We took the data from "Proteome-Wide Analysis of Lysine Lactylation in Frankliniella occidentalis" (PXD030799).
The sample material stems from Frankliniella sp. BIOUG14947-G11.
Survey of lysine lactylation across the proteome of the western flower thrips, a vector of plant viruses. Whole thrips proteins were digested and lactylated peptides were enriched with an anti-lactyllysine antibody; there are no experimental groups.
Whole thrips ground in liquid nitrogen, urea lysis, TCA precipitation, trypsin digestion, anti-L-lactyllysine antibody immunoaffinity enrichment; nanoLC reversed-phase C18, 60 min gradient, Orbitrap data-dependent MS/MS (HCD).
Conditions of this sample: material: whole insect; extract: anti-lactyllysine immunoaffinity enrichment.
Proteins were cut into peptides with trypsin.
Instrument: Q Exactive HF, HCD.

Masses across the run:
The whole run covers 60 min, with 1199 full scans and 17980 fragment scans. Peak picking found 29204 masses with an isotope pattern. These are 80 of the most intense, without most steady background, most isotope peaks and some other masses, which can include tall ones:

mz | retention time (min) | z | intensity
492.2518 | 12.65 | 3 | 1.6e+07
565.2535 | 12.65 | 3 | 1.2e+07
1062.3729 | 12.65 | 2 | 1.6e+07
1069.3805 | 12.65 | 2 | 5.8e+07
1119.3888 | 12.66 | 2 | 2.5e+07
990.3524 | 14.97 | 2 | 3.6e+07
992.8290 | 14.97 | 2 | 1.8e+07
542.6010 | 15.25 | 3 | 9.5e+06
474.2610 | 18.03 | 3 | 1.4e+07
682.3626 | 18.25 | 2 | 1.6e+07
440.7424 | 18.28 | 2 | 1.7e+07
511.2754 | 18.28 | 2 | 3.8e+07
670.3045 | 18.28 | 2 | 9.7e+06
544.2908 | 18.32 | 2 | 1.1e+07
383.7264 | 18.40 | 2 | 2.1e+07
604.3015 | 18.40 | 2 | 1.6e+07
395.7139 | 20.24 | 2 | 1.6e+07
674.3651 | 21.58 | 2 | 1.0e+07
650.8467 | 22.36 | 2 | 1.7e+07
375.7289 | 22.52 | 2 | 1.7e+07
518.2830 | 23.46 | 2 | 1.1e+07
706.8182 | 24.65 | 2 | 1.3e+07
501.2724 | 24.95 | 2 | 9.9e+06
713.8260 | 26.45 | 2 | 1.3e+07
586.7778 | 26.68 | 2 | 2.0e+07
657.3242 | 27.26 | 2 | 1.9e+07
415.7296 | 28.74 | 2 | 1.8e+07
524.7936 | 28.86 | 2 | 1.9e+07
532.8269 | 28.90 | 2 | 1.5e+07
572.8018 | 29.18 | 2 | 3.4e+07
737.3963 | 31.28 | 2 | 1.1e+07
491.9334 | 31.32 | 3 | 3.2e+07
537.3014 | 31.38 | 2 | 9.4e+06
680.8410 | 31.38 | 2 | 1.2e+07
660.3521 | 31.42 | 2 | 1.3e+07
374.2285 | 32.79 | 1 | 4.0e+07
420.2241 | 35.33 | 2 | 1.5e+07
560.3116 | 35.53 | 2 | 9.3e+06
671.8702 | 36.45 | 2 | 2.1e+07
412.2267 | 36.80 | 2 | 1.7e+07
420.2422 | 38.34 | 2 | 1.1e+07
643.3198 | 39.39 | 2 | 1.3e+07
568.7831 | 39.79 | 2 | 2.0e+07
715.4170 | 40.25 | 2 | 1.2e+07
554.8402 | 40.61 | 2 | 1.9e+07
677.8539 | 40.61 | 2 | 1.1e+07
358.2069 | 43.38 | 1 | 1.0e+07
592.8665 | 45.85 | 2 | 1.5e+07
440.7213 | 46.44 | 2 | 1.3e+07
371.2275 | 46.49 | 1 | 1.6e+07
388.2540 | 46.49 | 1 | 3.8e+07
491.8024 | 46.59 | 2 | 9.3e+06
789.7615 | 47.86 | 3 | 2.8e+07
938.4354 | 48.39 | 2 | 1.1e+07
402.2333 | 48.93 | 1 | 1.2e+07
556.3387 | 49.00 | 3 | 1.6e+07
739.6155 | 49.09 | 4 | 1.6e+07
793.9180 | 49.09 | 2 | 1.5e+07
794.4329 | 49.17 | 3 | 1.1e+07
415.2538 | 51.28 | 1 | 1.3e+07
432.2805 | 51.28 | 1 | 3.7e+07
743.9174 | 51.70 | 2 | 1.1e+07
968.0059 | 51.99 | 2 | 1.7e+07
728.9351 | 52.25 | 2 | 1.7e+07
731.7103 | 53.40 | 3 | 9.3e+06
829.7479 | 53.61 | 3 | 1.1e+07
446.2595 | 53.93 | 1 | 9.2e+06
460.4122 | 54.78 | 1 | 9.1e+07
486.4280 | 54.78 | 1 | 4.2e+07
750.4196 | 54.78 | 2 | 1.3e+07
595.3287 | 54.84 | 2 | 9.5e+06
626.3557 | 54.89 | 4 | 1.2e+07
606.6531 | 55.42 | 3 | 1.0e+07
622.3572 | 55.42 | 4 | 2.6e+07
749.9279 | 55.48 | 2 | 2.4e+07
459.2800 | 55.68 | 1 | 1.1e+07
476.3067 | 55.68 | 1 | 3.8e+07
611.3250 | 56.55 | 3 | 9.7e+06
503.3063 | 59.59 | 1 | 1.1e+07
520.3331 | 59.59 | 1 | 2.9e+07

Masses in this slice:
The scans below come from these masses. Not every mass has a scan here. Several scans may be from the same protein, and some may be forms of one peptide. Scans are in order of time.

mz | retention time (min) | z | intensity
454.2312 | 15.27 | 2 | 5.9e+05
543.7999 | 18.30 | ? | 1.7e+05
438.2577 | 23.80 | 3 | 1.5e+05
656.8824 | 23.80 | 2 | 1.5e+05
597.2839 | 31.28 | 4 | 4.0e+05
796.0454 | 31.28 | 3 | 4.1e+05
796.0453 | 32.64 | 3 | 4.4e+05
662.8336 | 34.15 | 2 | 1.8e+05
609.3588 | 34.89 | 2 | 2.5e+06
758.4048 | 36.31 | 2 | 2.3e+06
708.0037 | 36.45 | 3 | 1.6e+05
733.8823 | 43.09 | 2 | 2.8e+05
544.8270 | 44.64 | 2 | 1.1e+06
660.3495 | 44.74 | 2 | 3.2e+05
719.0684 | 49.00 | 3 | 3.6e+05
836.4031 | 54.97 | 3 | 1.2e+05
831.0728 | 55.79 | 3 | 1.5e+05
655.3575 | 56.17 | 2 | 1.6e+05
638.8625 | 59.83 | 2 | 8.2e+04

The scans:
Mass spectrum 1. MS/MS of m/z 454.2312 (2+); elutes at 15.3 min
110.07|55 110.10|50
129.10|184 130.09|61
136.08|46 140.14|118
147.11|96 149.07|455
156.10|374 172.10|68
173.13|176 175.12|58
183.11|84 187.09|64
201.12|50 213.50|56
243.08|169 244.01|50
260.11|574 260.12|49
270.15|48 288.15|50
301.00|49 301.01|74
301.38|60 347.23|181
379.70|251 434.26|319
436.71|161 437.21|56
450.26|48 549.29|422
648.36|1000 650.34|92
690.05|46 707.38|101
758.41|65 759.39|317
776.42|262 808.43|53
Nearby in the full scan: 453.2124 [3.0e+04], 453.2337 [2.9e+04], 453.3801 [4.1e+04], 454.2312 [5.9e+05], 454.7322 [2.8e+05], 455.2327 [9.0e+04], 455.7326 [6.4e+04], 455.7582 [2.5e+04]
Proposed peptide: MQVDSK[Lactyl]K (probable, 90%)
Protein: Phosphate carrier protein, mitochondrial (LOC113211872, A0A6J1SZC1, Frankliniella occidentalis)
Annotation: 129.10 y(1)-H2O; 130.09 y(1)-NH3; 147.11 y(1); 243.08 b(2)-NH3; 260.11 b(2); 270.15 int(SK[Lactyl]-H2O); 288.15 int(SK[Lactyl]); 347.23 y(2); 379.70 y(6)-H2O 2+; 434.26 y(3); 549.29 y(4); 648.36 y(5); 758.41 y(6)-H2O; 759.39 y(6)-NH3; 776.42 y(6)

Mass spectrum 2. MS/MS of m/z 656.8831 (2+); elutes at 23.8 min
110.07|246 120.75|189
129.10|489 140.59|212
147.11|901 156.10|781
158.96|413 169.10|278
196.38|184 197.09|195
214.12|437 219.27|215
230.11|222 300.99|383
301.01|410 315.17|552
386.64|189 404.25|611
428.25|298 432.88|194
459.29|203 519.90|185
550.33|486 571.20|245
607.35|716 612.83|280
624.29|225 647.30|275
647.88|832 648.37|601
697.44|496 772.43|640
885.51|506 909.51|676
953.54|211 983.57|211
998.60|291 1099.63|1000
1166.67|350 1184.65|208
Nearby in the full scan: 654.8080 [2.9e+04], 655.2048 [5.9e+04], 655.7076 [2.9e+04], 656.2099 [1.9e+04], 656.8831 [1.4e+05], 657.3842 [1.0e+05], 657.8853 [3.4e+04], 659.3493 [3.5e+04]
Proposed peptide: VNTLIRPDGK[Lactyl]K (probable, 90%)
Protein: 60S ribosomal protein L23a (LOC113206038, A0A6J1SEI7, Frankliniella occidentalis)
Annotation: 129.10 y(1)-H2O; 147.11 y(1); 197.09 b(2)-NH3; 214.12 b(2); 315.17 b(3); 404.25 y(3); 428.25 b(4); 550.33 y(9) 2+; 607.35 y(10) 2+; 647.88 precursor-H2O 2+; 648.37 precursor-NH3 2+; 697.44 b(6); 772.43 y(6); 885.51 y(7); 909.51 b(8); 998.60 y(8)

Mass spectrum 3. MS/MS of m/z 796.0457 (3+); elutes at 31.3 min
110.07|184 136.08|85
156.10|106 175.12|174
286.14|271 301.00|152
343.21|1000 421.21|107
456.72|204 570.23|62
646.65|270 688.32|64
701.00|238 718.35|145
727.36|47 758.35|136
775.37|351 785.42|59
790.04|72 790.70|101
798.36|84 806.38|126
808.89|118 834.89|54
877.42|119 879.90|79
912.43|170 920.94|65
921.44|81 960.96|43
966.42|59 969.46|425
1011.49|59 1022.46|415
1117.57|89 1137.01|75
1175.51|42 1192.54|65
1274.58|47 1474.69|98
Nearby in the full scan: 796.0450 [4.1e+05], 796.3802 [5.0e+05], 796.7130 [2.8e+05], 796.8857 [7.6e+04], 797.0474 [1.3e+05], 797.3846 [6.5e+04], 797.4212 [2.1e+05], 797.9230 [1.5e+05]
Proposed peptide: IGDYPSHYNQK[Lactyl]VHGPYDPAR (probable, 90%)
Protein: ATP synthase subunit f, mitochondrial (LOC113205633, A0A9C6X6F7, Frankliniella occidentalis)
Annotation: 110.07 Imm-H; 136.08 Imm-Y; 175.12 y(1); 286.14 b(3); 343.21 y(3); 456.72 y(8) 2+; 688.32 b(11) 2+; 701.00 y(17) 3+; 718.35 y(6); 727.36 y(12) 2+; 758.35 y(7)-NH3; 775.37 y(7); 790.04 precursor-H2O 3+; 806.38 b(13) 2+; 808.89 y(13) 2+; 834.89 b(14) 2+; 877.42 y(14) 2+; 912.43 y(8); 920.94 y(15) 2+; 921.44 y(15) 2+ 13C; 969.46 y(16) 2+; 1011.49 y(9); 1022.46 b(17) 2+; 1137.01 y(19) 2+; 1175.51 b(10); 1474.69 b(12)

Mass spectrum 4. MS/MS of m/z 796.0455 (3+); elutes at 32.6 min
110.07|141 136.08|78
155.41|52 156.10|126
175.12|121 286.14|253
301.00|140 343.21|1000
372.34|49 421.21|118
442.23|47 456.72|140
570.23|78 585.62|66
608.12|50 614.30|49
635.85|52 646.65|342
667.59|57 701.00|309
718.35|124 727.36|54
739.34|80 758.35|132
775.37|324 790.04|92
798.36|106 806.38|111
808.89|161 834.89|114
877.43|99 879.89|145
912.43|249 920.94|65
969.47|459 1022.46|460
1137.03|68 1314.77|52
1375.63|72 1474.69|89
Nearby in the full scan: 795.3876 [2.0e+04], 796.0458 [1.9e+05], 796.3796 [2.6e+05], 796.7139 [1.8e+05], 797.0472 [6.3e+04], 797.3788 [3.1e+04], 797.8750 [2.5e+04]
Same precursor as scan 3. Shared peaks include scan 3's y(8), y(8) 2+, y(12) 2+, y(13) 2+, y(14) 2+, y(15) 2+, y(16) 2+ and y(17) 3+.
Proposed peptide: IGDYPSHYNQK[Lactyl]VHGPYDPAR (probable, 85%)
Protein: ATP synthase subunit f, mitochondrial (LOC113205633, A0A9C6X6F7, Frankliniella occidentalis)
Annotation: 110.07 Imm-H; 136.08 Imm-Y; 175.12 y(1); 286.14 b(3); 343.21 y(3); 456.72 y(8) 2+; 701.00 y(17) 3+; 718.35 y(6); 727.36 y(12) 2+; 739.34 y(18) 3+; 758.35 y(7)-NH3; 775.37 y(7); 790.04 precursor-H2O 3+; 806.38 b(13) 2+; 808.89 y(13) 2+; 834.89 b(14) 2+; 877.43 y(14) 2+; 912.43 y(8); 920.94 y(15) 2+; 969.47 y(16) 2+; 1022.46 b(17) 2+; 1375.63 b(11); 1474.69 b(12)

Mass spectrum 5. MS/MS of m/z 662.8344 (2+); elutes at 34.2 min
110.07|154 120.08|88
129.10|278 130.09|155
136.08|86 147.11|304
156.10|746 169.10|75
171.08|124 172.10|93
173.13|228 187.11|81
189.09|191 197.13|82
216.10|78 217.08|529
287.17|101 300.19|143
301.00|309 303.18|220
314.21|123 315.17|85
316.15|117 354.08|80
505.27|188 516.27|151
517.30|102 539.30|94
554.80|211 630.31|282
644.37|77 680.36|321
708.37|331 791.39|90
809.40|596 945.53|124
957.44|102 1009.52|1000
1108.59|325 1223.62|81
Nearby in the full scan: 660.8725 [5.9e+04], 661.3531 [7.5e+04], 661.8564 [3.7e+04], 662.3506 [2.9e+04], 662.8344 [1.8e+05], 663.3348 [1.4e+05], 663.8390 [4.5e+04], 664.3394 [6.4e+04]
Proposed peptide: TDVK[Lactyl]EYQELK (probable, 90%)
Protein: Uncharacterized protein LOC113202601 (LOC113202601, A0A6J1S1K6, Frankliniella occidentalis)
Annotation: 129.10 y(1)-H2O; 130.09 y(1)-NH3; 136.08 Imm-Y; 147.11 y(1); 189.09 a(2); 217.08 b(2); 300.19 int(VK[Lactyl]); 316.15 b(3); 505.27 y(7) 2+; 516.27 b(4); 517.30 y(4); 554.80 y(8) 2+; 680.36 y(5); 791.39 y(6)-H2O; 809.40 y(6); 1009.52 y(7); 1108.59 y(8); 1223.62 y(9)

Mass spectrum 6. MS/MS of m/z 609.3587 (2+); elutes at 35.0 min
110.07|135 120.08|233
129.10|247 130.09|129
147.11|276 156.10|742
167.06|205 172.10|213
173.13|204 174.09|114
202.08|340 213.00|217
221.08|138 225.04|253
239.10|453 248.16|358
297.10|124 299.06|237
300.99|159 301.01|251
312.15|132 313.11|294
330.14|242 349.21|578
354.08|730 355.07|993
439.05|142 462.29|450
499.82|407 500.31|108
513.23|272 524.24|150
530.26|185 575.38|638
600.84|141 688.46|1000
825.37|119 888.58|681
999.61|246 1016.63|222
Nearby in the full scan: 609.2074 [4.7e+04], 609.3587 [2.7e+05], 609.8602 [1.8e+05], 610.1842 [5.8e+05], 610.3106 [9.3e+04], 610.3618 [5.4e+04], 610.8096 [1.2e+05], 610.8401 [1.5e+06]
Proposed peptide: SNQK[Lactyl]ILLTTK (probable, 90%)
Protein: Oligomycin sensitivity conferral protein (LOC113204603, A0A6J1S3K7, Frankliniella occidentalis)
Annotation: 129.10 y(1)-H2O; 130.09 y(1)-NH3; 147.11 y(1); 174.09 a(2); 202.08 b(2); 248.16 y(2); 313.11 b(3)-NH3; 330.14 b(3); 349.21 y(3); 462.29 y(4); 499.82 y(8)-H2O 2+; 500.31 y(8)-NH3 2+; 513.23 b(4)-NH3; 530.26 b(4); 575.38 y(5); 600.84 precursor-NH3 2+; 688.46 y(6); 888.58 y(7); 999.61 y(8)-NH3; 1016.63 y(8)

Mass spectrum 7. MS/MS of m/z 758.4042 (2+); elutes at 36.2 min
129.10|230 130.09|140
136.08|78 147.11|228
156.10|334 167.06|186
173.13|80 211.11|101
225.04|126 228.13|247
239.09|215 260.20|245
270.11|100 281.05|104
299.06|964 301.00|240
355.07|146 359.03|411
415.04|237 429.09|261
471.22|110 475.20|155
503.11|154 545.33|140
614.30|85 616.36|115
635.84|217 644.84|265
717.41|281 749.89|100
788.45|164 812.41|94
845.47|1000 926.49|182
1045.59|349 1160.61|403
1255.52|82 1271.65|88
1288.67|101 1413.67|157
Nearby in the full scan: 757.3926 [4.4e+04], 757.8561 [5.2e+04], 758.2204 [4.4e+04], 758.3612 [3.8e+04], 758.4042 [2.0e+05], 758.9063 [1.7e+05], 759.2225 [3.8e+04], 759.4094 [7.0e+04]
Proposed peptide: LNQDK[Lactyl]GATAGDIIK (probable, 90%)
Protein: Phosphate carrier protein, mitochondrial (LOC113211872, A0A6J1SZC1, Frankliniella occidentalis)
Annotation: 129.10 y(1)-H2O; 130.09 y(1)-NH3; 147.11 y(1); 211.11 b(2)-NH3; 228.13 b(2); 260.20 y(2); 471.22 b(4); 545.33 y(5); 616.36 y(6); 635.84 y(12)-H2O 2+; 644.84 y(12) 2+; 717.41 y(7); 749.89 precursor-NH3 2+; 788.45 y(8); 845.47 y(9); 1045.59 y(10); 1160.61 y(11); 1271.65 y(12)-NH3; 1288.67 y(12)

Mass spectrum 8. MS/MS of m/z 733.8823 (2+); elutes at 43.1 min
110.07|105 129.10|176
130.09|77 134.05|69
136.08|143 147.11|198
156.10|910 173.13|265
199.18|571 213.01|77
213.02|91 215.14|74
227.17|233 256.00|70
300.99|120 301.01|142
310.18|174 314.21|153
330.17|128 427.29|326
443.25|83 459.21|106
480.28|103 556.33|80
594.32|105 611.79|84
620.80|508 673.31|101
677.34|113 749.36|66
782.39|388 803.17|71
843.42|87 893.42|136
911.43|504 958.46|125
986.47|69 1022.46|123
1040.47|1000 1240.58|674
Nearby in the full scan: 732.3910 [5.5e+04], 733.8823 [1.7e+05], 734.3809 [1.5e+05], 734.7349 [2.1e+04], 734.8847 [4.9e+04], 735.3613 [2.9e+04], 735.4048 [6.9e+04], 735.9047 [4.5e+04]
Proposed peptide: ILK[Lactyl]EEGMNGLYK (probable, 90%)
Protein: Phosphate carrier protein, mitochondrial (LOC113211872, A0A6J1SZC1, Frankliniella occidentalis)
Annotation: 129.10 y(1)-H2O; 130.09 y(1)-NH3; 136.08 Imm-Y; 147.11 y(1); 199.18 a(2); 227.17 b(2); 310.18 y(2); 314.21 int(LK[Lactyl]); 330.17 int(K[Lactyl]E); 427.29 b(3); 443.25 int(LK[Lactyl]E); 459.21 int(K[Lactyl]EE); 480.28 y(4); 556.33 b(4); 594.32 y(5); 611.79 y(10)-H2O 2+; 620.80 y(10) 2+; 677.34 y(11) 2+; 782.39 y(7); 893.42 y(8)-H2O; 911.43 y(8); 1022.46 y(9)-H2O; 1040.47 y(9); 1240.58 y(10)

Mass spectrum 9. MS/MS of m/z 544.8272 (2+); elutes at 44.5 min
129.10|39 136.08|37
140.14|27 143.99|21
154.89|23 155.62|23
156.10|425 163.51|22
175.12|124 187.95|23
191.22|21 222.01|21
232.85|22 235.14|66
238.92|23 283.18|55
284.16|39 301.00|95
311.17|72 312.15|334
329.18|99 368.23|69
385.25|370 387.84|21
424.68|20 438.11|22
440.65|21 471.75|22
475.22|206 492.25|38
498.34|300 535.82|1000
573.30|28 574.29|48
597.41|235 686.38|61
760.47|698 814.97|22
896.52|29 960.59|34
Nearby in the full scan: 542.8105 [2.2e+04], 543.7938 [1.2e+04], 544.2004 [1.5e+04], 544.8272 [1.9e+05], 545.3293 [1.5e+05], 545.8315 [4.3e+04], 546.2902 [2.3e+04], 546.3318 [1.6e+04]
Proposed peptide: QK[Lactyl]YVLPIR (probable, 90%)
Protein: ATP synthase subunit f, mitochondrial (LOC113205633, A0A9C6X6F7, Frankliniella occidentalis)
Annotation: 136.08 Imm-Y; 175.12 y(1); 311.17 b(2)-H2O; 312.15 b(2)-NH3; 329.18 b(2); 368.23 y(3)-NH3; 385.25 y(3); 475.22 b(3)-NH3; 492.25 b(3); 498.34 y(4); 535.82 precursor-H2O 2+; 573.30 b(4)-H2O; 574.29 b(4)-NH3; 597.41 y(5); 686.38 b(5)-H2O; 760.47 y(6); 896.52 b(7)-H2O; 960.59 y(7)

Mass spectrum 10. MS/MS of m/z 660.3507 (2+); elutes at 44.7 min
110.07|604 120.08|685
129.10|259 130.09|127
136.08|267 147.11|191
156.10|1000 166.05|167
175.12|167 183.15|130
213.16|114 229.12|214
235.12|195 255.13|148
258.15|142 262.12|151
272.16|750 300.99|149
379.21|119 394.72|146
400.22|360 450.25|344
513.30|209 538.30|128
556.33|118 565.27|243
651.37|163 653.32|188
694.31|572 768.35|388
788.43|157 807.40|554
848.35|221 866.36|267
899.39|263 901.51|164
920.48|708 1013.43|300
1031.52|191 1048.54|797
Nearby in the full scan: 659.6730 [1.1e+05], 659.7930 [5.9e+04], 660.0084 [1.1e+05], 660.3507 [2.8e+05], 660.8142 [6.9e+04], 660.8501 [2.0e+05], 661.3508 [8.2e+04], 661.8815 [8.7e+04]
Proposed peptide: AK[Lactyl]QLIEDAGFR (probable, 90%)
Protein: Uncharacterized protein LOC113202601 (LOC113202601, A0A6J1S1K6, Frankliniella occidentalis)
Annotation: 120.08 Imm-F; 175.12 y(1); 255.13 b(2)-NH3; 272.16 b(2); 379.21 y(3); 400.22 b(3); 450.25 y(4); 513.30 b(4); 565.27 y(5); 694.31 y(6); 807.40 y(7); 920.48 y(8); 1031.52 y(9)-NH3; 1048.54 y(9)

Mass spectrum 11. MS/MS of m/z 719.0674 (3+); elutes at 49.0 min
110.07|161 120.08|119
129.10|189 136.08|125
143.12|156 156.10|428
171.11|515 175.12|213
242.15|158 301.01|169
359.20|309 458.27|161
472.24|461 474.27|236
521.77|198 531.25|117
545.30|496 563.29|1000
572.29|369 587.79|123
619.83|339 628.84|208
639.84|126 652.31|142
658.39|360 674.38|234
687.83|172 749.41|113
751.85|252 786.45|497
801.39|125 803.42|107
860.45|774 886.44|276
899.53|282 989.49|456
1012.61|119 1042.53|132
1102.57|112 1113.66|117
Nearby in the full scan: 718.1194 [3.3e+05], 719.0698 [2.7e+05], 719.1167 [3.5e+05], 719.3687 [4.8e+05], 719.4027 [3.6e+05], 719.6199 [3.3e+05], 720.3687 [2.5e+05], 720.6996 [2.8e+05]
Proposed peptide: HPEHLEK[Lactyl]VTLLQISVPSR (probable, 85%)
Protein: Uncharacterized protein LOC113202601 (LOC113202601, A0A6J1S1K6, Frankliniella occidentalis)
Annotation: 110.07 Imm-H; 175.12 y(1); 242.15 int(LQ); 359.20 y(3); 458.27 y(4); 472.24 b(7) 2+; 521.77 b(8) 2+; 545.30 y(5); 563.29 b(9)-H2O 2+; 572.29 b(9) 2+; 619.83 b(10)-H2O 2+; 628.84 b(10) 2+; 658.39 y(6); 749.41 b(12) 2+; 786.45 y(7); 899.53 y(8); 1012.61 y(9); 1042.53 b(8); 1113.66 y(10)

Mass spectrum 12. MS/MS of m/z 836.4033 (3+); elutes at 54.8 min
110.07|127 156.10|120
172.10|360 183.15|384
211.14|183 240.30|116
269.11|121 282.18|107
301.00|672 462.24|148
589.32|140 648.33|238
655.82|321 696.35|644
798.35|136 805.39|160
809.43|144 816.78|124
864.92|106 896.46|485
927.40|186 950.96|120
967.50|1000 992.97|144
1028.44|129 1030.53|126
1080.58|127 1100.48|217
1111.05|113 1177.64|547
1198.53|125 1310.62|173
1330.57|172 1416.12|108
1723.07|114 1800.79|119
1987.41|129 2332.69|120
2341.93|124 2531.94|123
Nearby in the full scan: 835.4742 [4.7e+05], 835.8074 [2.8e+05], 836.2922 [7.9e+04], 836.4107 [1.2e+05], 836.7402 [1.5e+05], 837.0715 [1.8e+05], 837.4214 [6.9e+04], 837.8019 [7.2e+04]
Proposed peptide: M[Oxidation]HQQGK[Lactyl]ETSTNPIASIYAWTR (probable, 90%)
Protein: Isocitrate dehydrogenase [NADP] (LOC113202450, A0A6J1RVT2, Frankliniella occidentalis)
Annotation: 110.07 Imm-H; 183.15 int(PI-CO); 211.14 int(PI); 282.18 int(PIA); 462.24 y(3); 589.32 y(10) 2+; 696.35 y(5); 798.35 b(6); 809.43 y(6); 896.46 y(7); 927.40 b(7); 967.50 y(8); 1028.44 b(8); 1080.58 y(9); 1177.64 y(10); 1198.53 b(10)-H2O; 1330.57 b(11)

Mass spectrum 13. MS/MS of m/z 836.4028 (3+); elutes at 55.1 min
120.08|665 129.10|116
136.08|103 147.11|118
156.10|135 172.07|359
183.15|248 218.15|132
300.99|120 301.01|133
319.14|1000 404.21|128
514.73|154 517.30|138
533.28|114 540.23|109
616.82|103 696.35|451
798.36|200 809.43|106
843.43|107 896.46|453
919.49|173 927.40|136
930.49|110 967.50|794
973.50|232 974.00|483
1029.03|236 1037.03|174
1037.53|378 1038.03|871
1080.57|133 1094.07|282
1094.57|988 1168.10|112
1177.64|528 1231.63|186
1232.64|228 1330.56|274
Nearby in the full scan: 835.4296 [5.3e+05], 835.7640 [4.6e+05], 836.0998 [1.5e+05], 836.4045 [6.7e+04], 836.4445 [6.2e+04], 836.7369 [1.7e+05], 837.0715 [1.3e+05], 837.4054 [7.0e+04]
The same precursor as scan 12 and at about the same time. Recurring here: scan 12's b(7), b(11), y(5), y(6), y(7), y(8), y(9) and y(10).
Proposed peptide: M[Oxidation]HQQGK[Lactyl]ETSTNPIASIYAWTR (probable, 90%)
Protein: Isocitrate dehydrogenase [NADP] (LOC113202450, A0A6J1RVT2, Frankliniella occidentalis)
Annotation: 136.08 Imm-Y; 514.73 b(8) 2+; 533.28 y(4); 696.35 y(5); 798.36 b(6); 809.43 y(6); 896.46 y(7); 927.40 b(7); 967.50 y(8); 1080.57 y(9); 1177.64 y(10); 1330.56 b(11)

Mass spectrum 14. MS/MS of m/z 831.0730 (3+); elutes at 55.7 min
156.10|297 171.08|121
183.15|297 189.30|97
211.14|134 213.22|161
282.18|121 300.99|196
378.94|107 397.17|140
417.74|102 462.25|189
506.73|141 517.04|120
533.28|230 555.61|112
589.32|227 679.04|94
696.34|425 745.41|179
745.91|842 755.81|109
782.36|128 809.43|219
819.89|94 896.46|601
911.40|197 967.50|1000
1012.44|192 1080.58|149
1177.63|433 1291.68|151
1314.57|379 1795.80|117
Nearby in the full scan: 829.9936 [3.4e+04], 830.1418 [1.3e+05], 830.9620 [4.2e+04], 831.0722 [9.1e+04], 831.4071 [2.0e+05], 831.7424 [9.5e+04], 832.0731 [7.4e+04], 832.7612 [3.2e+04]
Relative to scan 13, this peptide measures about 15.99 Da lighter. The peaks in common include that scan's y(4), y(5), y(6), y(7), y(8), y(9) and y(10). Moved by the same mass, divided by the ion's charge: scan 13's b(6) to 782.36, b(7) to 911.40, b(8) 2+ to 506.73, b(11) to 1314.57.
Proposed peptide: MHQQGK[Lactyl]ETSTNPIASIYAWTR (probable, 90%)
Protein: Isocitrate dehydrogenase [NADP] (LOC113202450, A0A6J1RVT2, Frankliniella occidentalis)
Annotation: 183.15 int(PI-CO); 211.14 int(PI); 282.18 int(PIA); 397.17 b(3); 462.25 y(3); 506.73 b(8) 2+; 533.28 y(4); 589.32 y(10) 2+; 696.34 y(5); 782.36 b(6); 809.43 y(6); 896.46 y(7); 911.40 b(7); 967.50 y(8); 1012.44 b(8); 1080.58 y(9); 1177.63 y(10); 1291.68 y(11); 1314.57 b(11)

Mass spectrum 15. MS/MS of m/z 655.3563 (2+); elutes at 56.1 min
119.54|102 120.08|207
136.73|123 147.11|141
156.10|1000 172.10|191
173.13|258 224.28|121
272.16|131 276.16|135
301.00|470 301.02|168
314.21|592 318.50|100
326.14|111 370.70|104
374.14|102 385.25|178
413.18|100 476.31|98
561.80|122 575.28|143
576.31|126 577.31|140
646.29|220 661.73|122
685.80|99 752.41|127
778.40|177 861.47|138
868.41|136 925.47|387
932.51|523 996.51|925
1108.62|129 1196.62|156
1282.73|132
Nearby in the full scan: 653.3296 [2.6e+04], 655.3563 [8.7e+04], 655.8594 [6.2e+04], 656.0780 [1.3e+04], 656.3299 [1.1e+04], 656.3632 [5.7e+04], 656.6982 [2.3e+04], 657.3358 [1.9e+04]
Proposed peptide: LK[Lactyl]AFEM[Oxidation]LLEK (probable, 90%)
Protein: Uncharacterized protein LOC113202601 (LOC113202601, A0A6J1S1K6, Frankliniella occidentalis)
Annotation: 120.08 Imm-F; 147.11 y(1); 276.16 y(2); 314.21 b(2); 385.25 b(3); 778.40 y(6); 861.47 y(7)-CH4SO; 925.47 y(7); 932.51 y(8)-CH4SO; 996.51 y(8); 1196.62 y(9)

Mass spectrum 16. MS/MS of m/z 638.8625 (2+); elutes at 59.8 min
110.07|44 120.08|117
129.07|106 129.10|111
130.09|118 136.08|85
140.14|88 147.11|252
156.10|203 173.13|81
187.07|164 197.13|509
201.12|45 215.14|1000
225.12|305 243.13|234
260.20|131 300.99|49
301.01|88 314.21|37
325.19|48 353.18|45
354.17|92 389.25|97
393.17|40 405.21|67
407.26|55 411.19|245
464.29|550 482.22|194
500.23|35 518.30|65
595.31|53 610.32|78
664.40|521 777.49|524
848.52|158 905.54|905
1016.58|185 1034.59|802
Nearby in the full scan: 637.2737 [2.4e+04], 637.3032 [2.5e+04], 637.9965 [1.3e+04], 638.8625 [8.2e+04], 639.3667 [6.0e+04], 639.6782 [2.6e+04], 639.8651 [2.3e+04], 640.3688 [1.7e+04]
Proposed peptide: EIEGALK[Lactyl]GFLK (probable, 90%)
Protein: Oligomycin sensitivity conferral protein (LOC113204603, A0A6J1S3K7, Frankliniella occidentalis)
Annotation: 120.08 Imm-F; 129.07 int(GA); 129.10 y(1)-H2O; 130.09 y(1)-NH3; 147.11 y(1); 187.07 int(EG); 215.14 a(2); 225.12 b(2)-H2O; 243.13 b(2); 260.20 y(2); 314.21 int(LK[Lactyl]); 354.17 b(3)-H2O; 389.25 y(6) 2+; 405.21 int(K[Lactyl]GF); 407.26 y(3); 411.19 b(4)-H2O; 464.29 y(4); 482.22 b(5)-H2O; 500.23 b(5); 518.30 int(LK[Lactyl]GF); 595.31 b(6)-H2O; 664.40 y(5); 777.49 y(6); 848.52 y(7); 905.54 y(8); 1016.58 y(9)-H2O; 1034.59 y(9)

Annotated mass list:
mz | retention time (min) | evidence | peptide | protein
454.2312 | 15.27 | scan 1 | MQVDSK[Lactyl]K | Phosphate carrier protein, mitochondrial (A0A6J1SZC1)
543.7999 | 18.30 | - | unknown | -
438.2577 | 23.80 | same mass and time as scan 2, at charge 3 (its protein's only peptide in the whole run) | VNTLIRPDGK[Lactyl]K | 60S ribosomal protein L23a (A0A6J1SEI7) (rests on one peptide)
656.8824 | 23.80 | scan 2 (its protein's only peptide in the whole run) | VNTLIRPDGK[Lactyl]K | 60S ribosomal protein L23a (A0A6J1SEI7) (rests on one peptide)
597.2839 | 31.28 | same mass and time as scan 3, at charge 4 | IGDYPSHYNQK[Lactyl]VHGPYDPAR | ATP synthase subunit f, mitochondrial (A0A9C6X6F7)
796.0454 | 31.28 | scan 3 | IGDYPSHYNQK[Lactyl]VHGPYDPAR | ATP synthase subunit f, mitochondrial (A0A9C6X6F7)
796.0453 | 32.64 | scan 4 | IGDYPSHYNQK[Lactyl]VHGPYDPAR | ATP synthase subunit f, mitochondrial (A0A9C6X6F7)
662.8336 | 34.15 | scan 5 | TDVK[Lactyl]EYQELK | Uncharacterized protein LOC113202601 (A0A6J1S1K6)
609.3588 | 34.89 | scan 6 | SNQK[Lactyl]ILLTTK | Oligomycin sensitivity conferral protein (A0A6J1S3K7)
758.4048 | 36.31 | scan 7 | LNQDK[Lactyl]GATAGDIIK | Phosphate carrier protein, mitochondrial (A0A6J1SZC1)
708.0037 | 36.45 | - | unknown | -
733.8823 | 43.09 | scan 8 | ILK[Lactyl]EEGMNGLYK | Phosphate carrier protein, mitochondrial (A0A6J1SZC1)
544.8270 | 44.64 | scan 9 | QK[Lactyl]YVLPIR | ATP synthase subunit f, mitochondrial (A0A9C6X6F7)
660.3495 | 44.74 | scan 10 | AK[Lactyl]QLIEDAGFR | Uncharacterized protein LOC113202601 (A0A6J1S1K6)
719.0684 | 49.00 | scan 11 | HPEHLEK[Lactyl]VTLLQISVPSR | Uncharacterized protein LOC113202601 (A0A6J1S1K6)
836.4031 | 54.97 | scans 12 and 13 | M[Oxidation]HQQGK[Lactyl]ETSTNPIASIYAWTR | Isocitrate dehydrogenase [NADP] (A0A6J1RVT2)
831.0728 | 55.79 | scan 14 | MHQQGK[Lactyl]ETSTNPIASIYAWTR | Isocitrate dehydrogenase [NADP] (A0A6J1RVT2)
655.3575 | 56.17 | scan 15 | LK[Lactyl]AFEM[Oxidation]LLEK | Uncharacterized protein LOC113202601 (A0A6J1S1K6)
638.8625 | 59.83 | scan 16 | EIEGALK[Lactyl]GFLK | Oligomycin sensitivity conferral protein (A0A6J1S3K7)

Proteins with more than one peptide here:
- Scans 1, 7 and 8: 3 peptides of Phosphate carrier protein, mitochondrial (LOC113211872, A0A6J1SZC1, Frankliniella occidentalis). These scans cover residues 87-93, 201-212 and 285-298 of its 358 residues.
- Scans 3, 4 and 9: 2 peptides of ATP synthase subunit f, mitochondrial (LOC113205633, A0A9C6X6F7, Frankliniella occidentalis). These scans cover residues 10-29 and 73-80 of its 114 residues.
- Scans 5, 10, 11 and 15: 4 peptides of Uncharacterized protein LOC113202601 (LOC113202601, A0A6J1S1K6, Frankliniella occidentalis). These scans cover residues 309-346 and 659-669 of its 825 residues.
- Scans 6 and 16: 2 peptides of Oligomycin sensitivity conferral protein (LOC113204603, A0A6J1S3K7, Frankliniella occidentalis). These scans cover residues 152-172 of its 209 residues.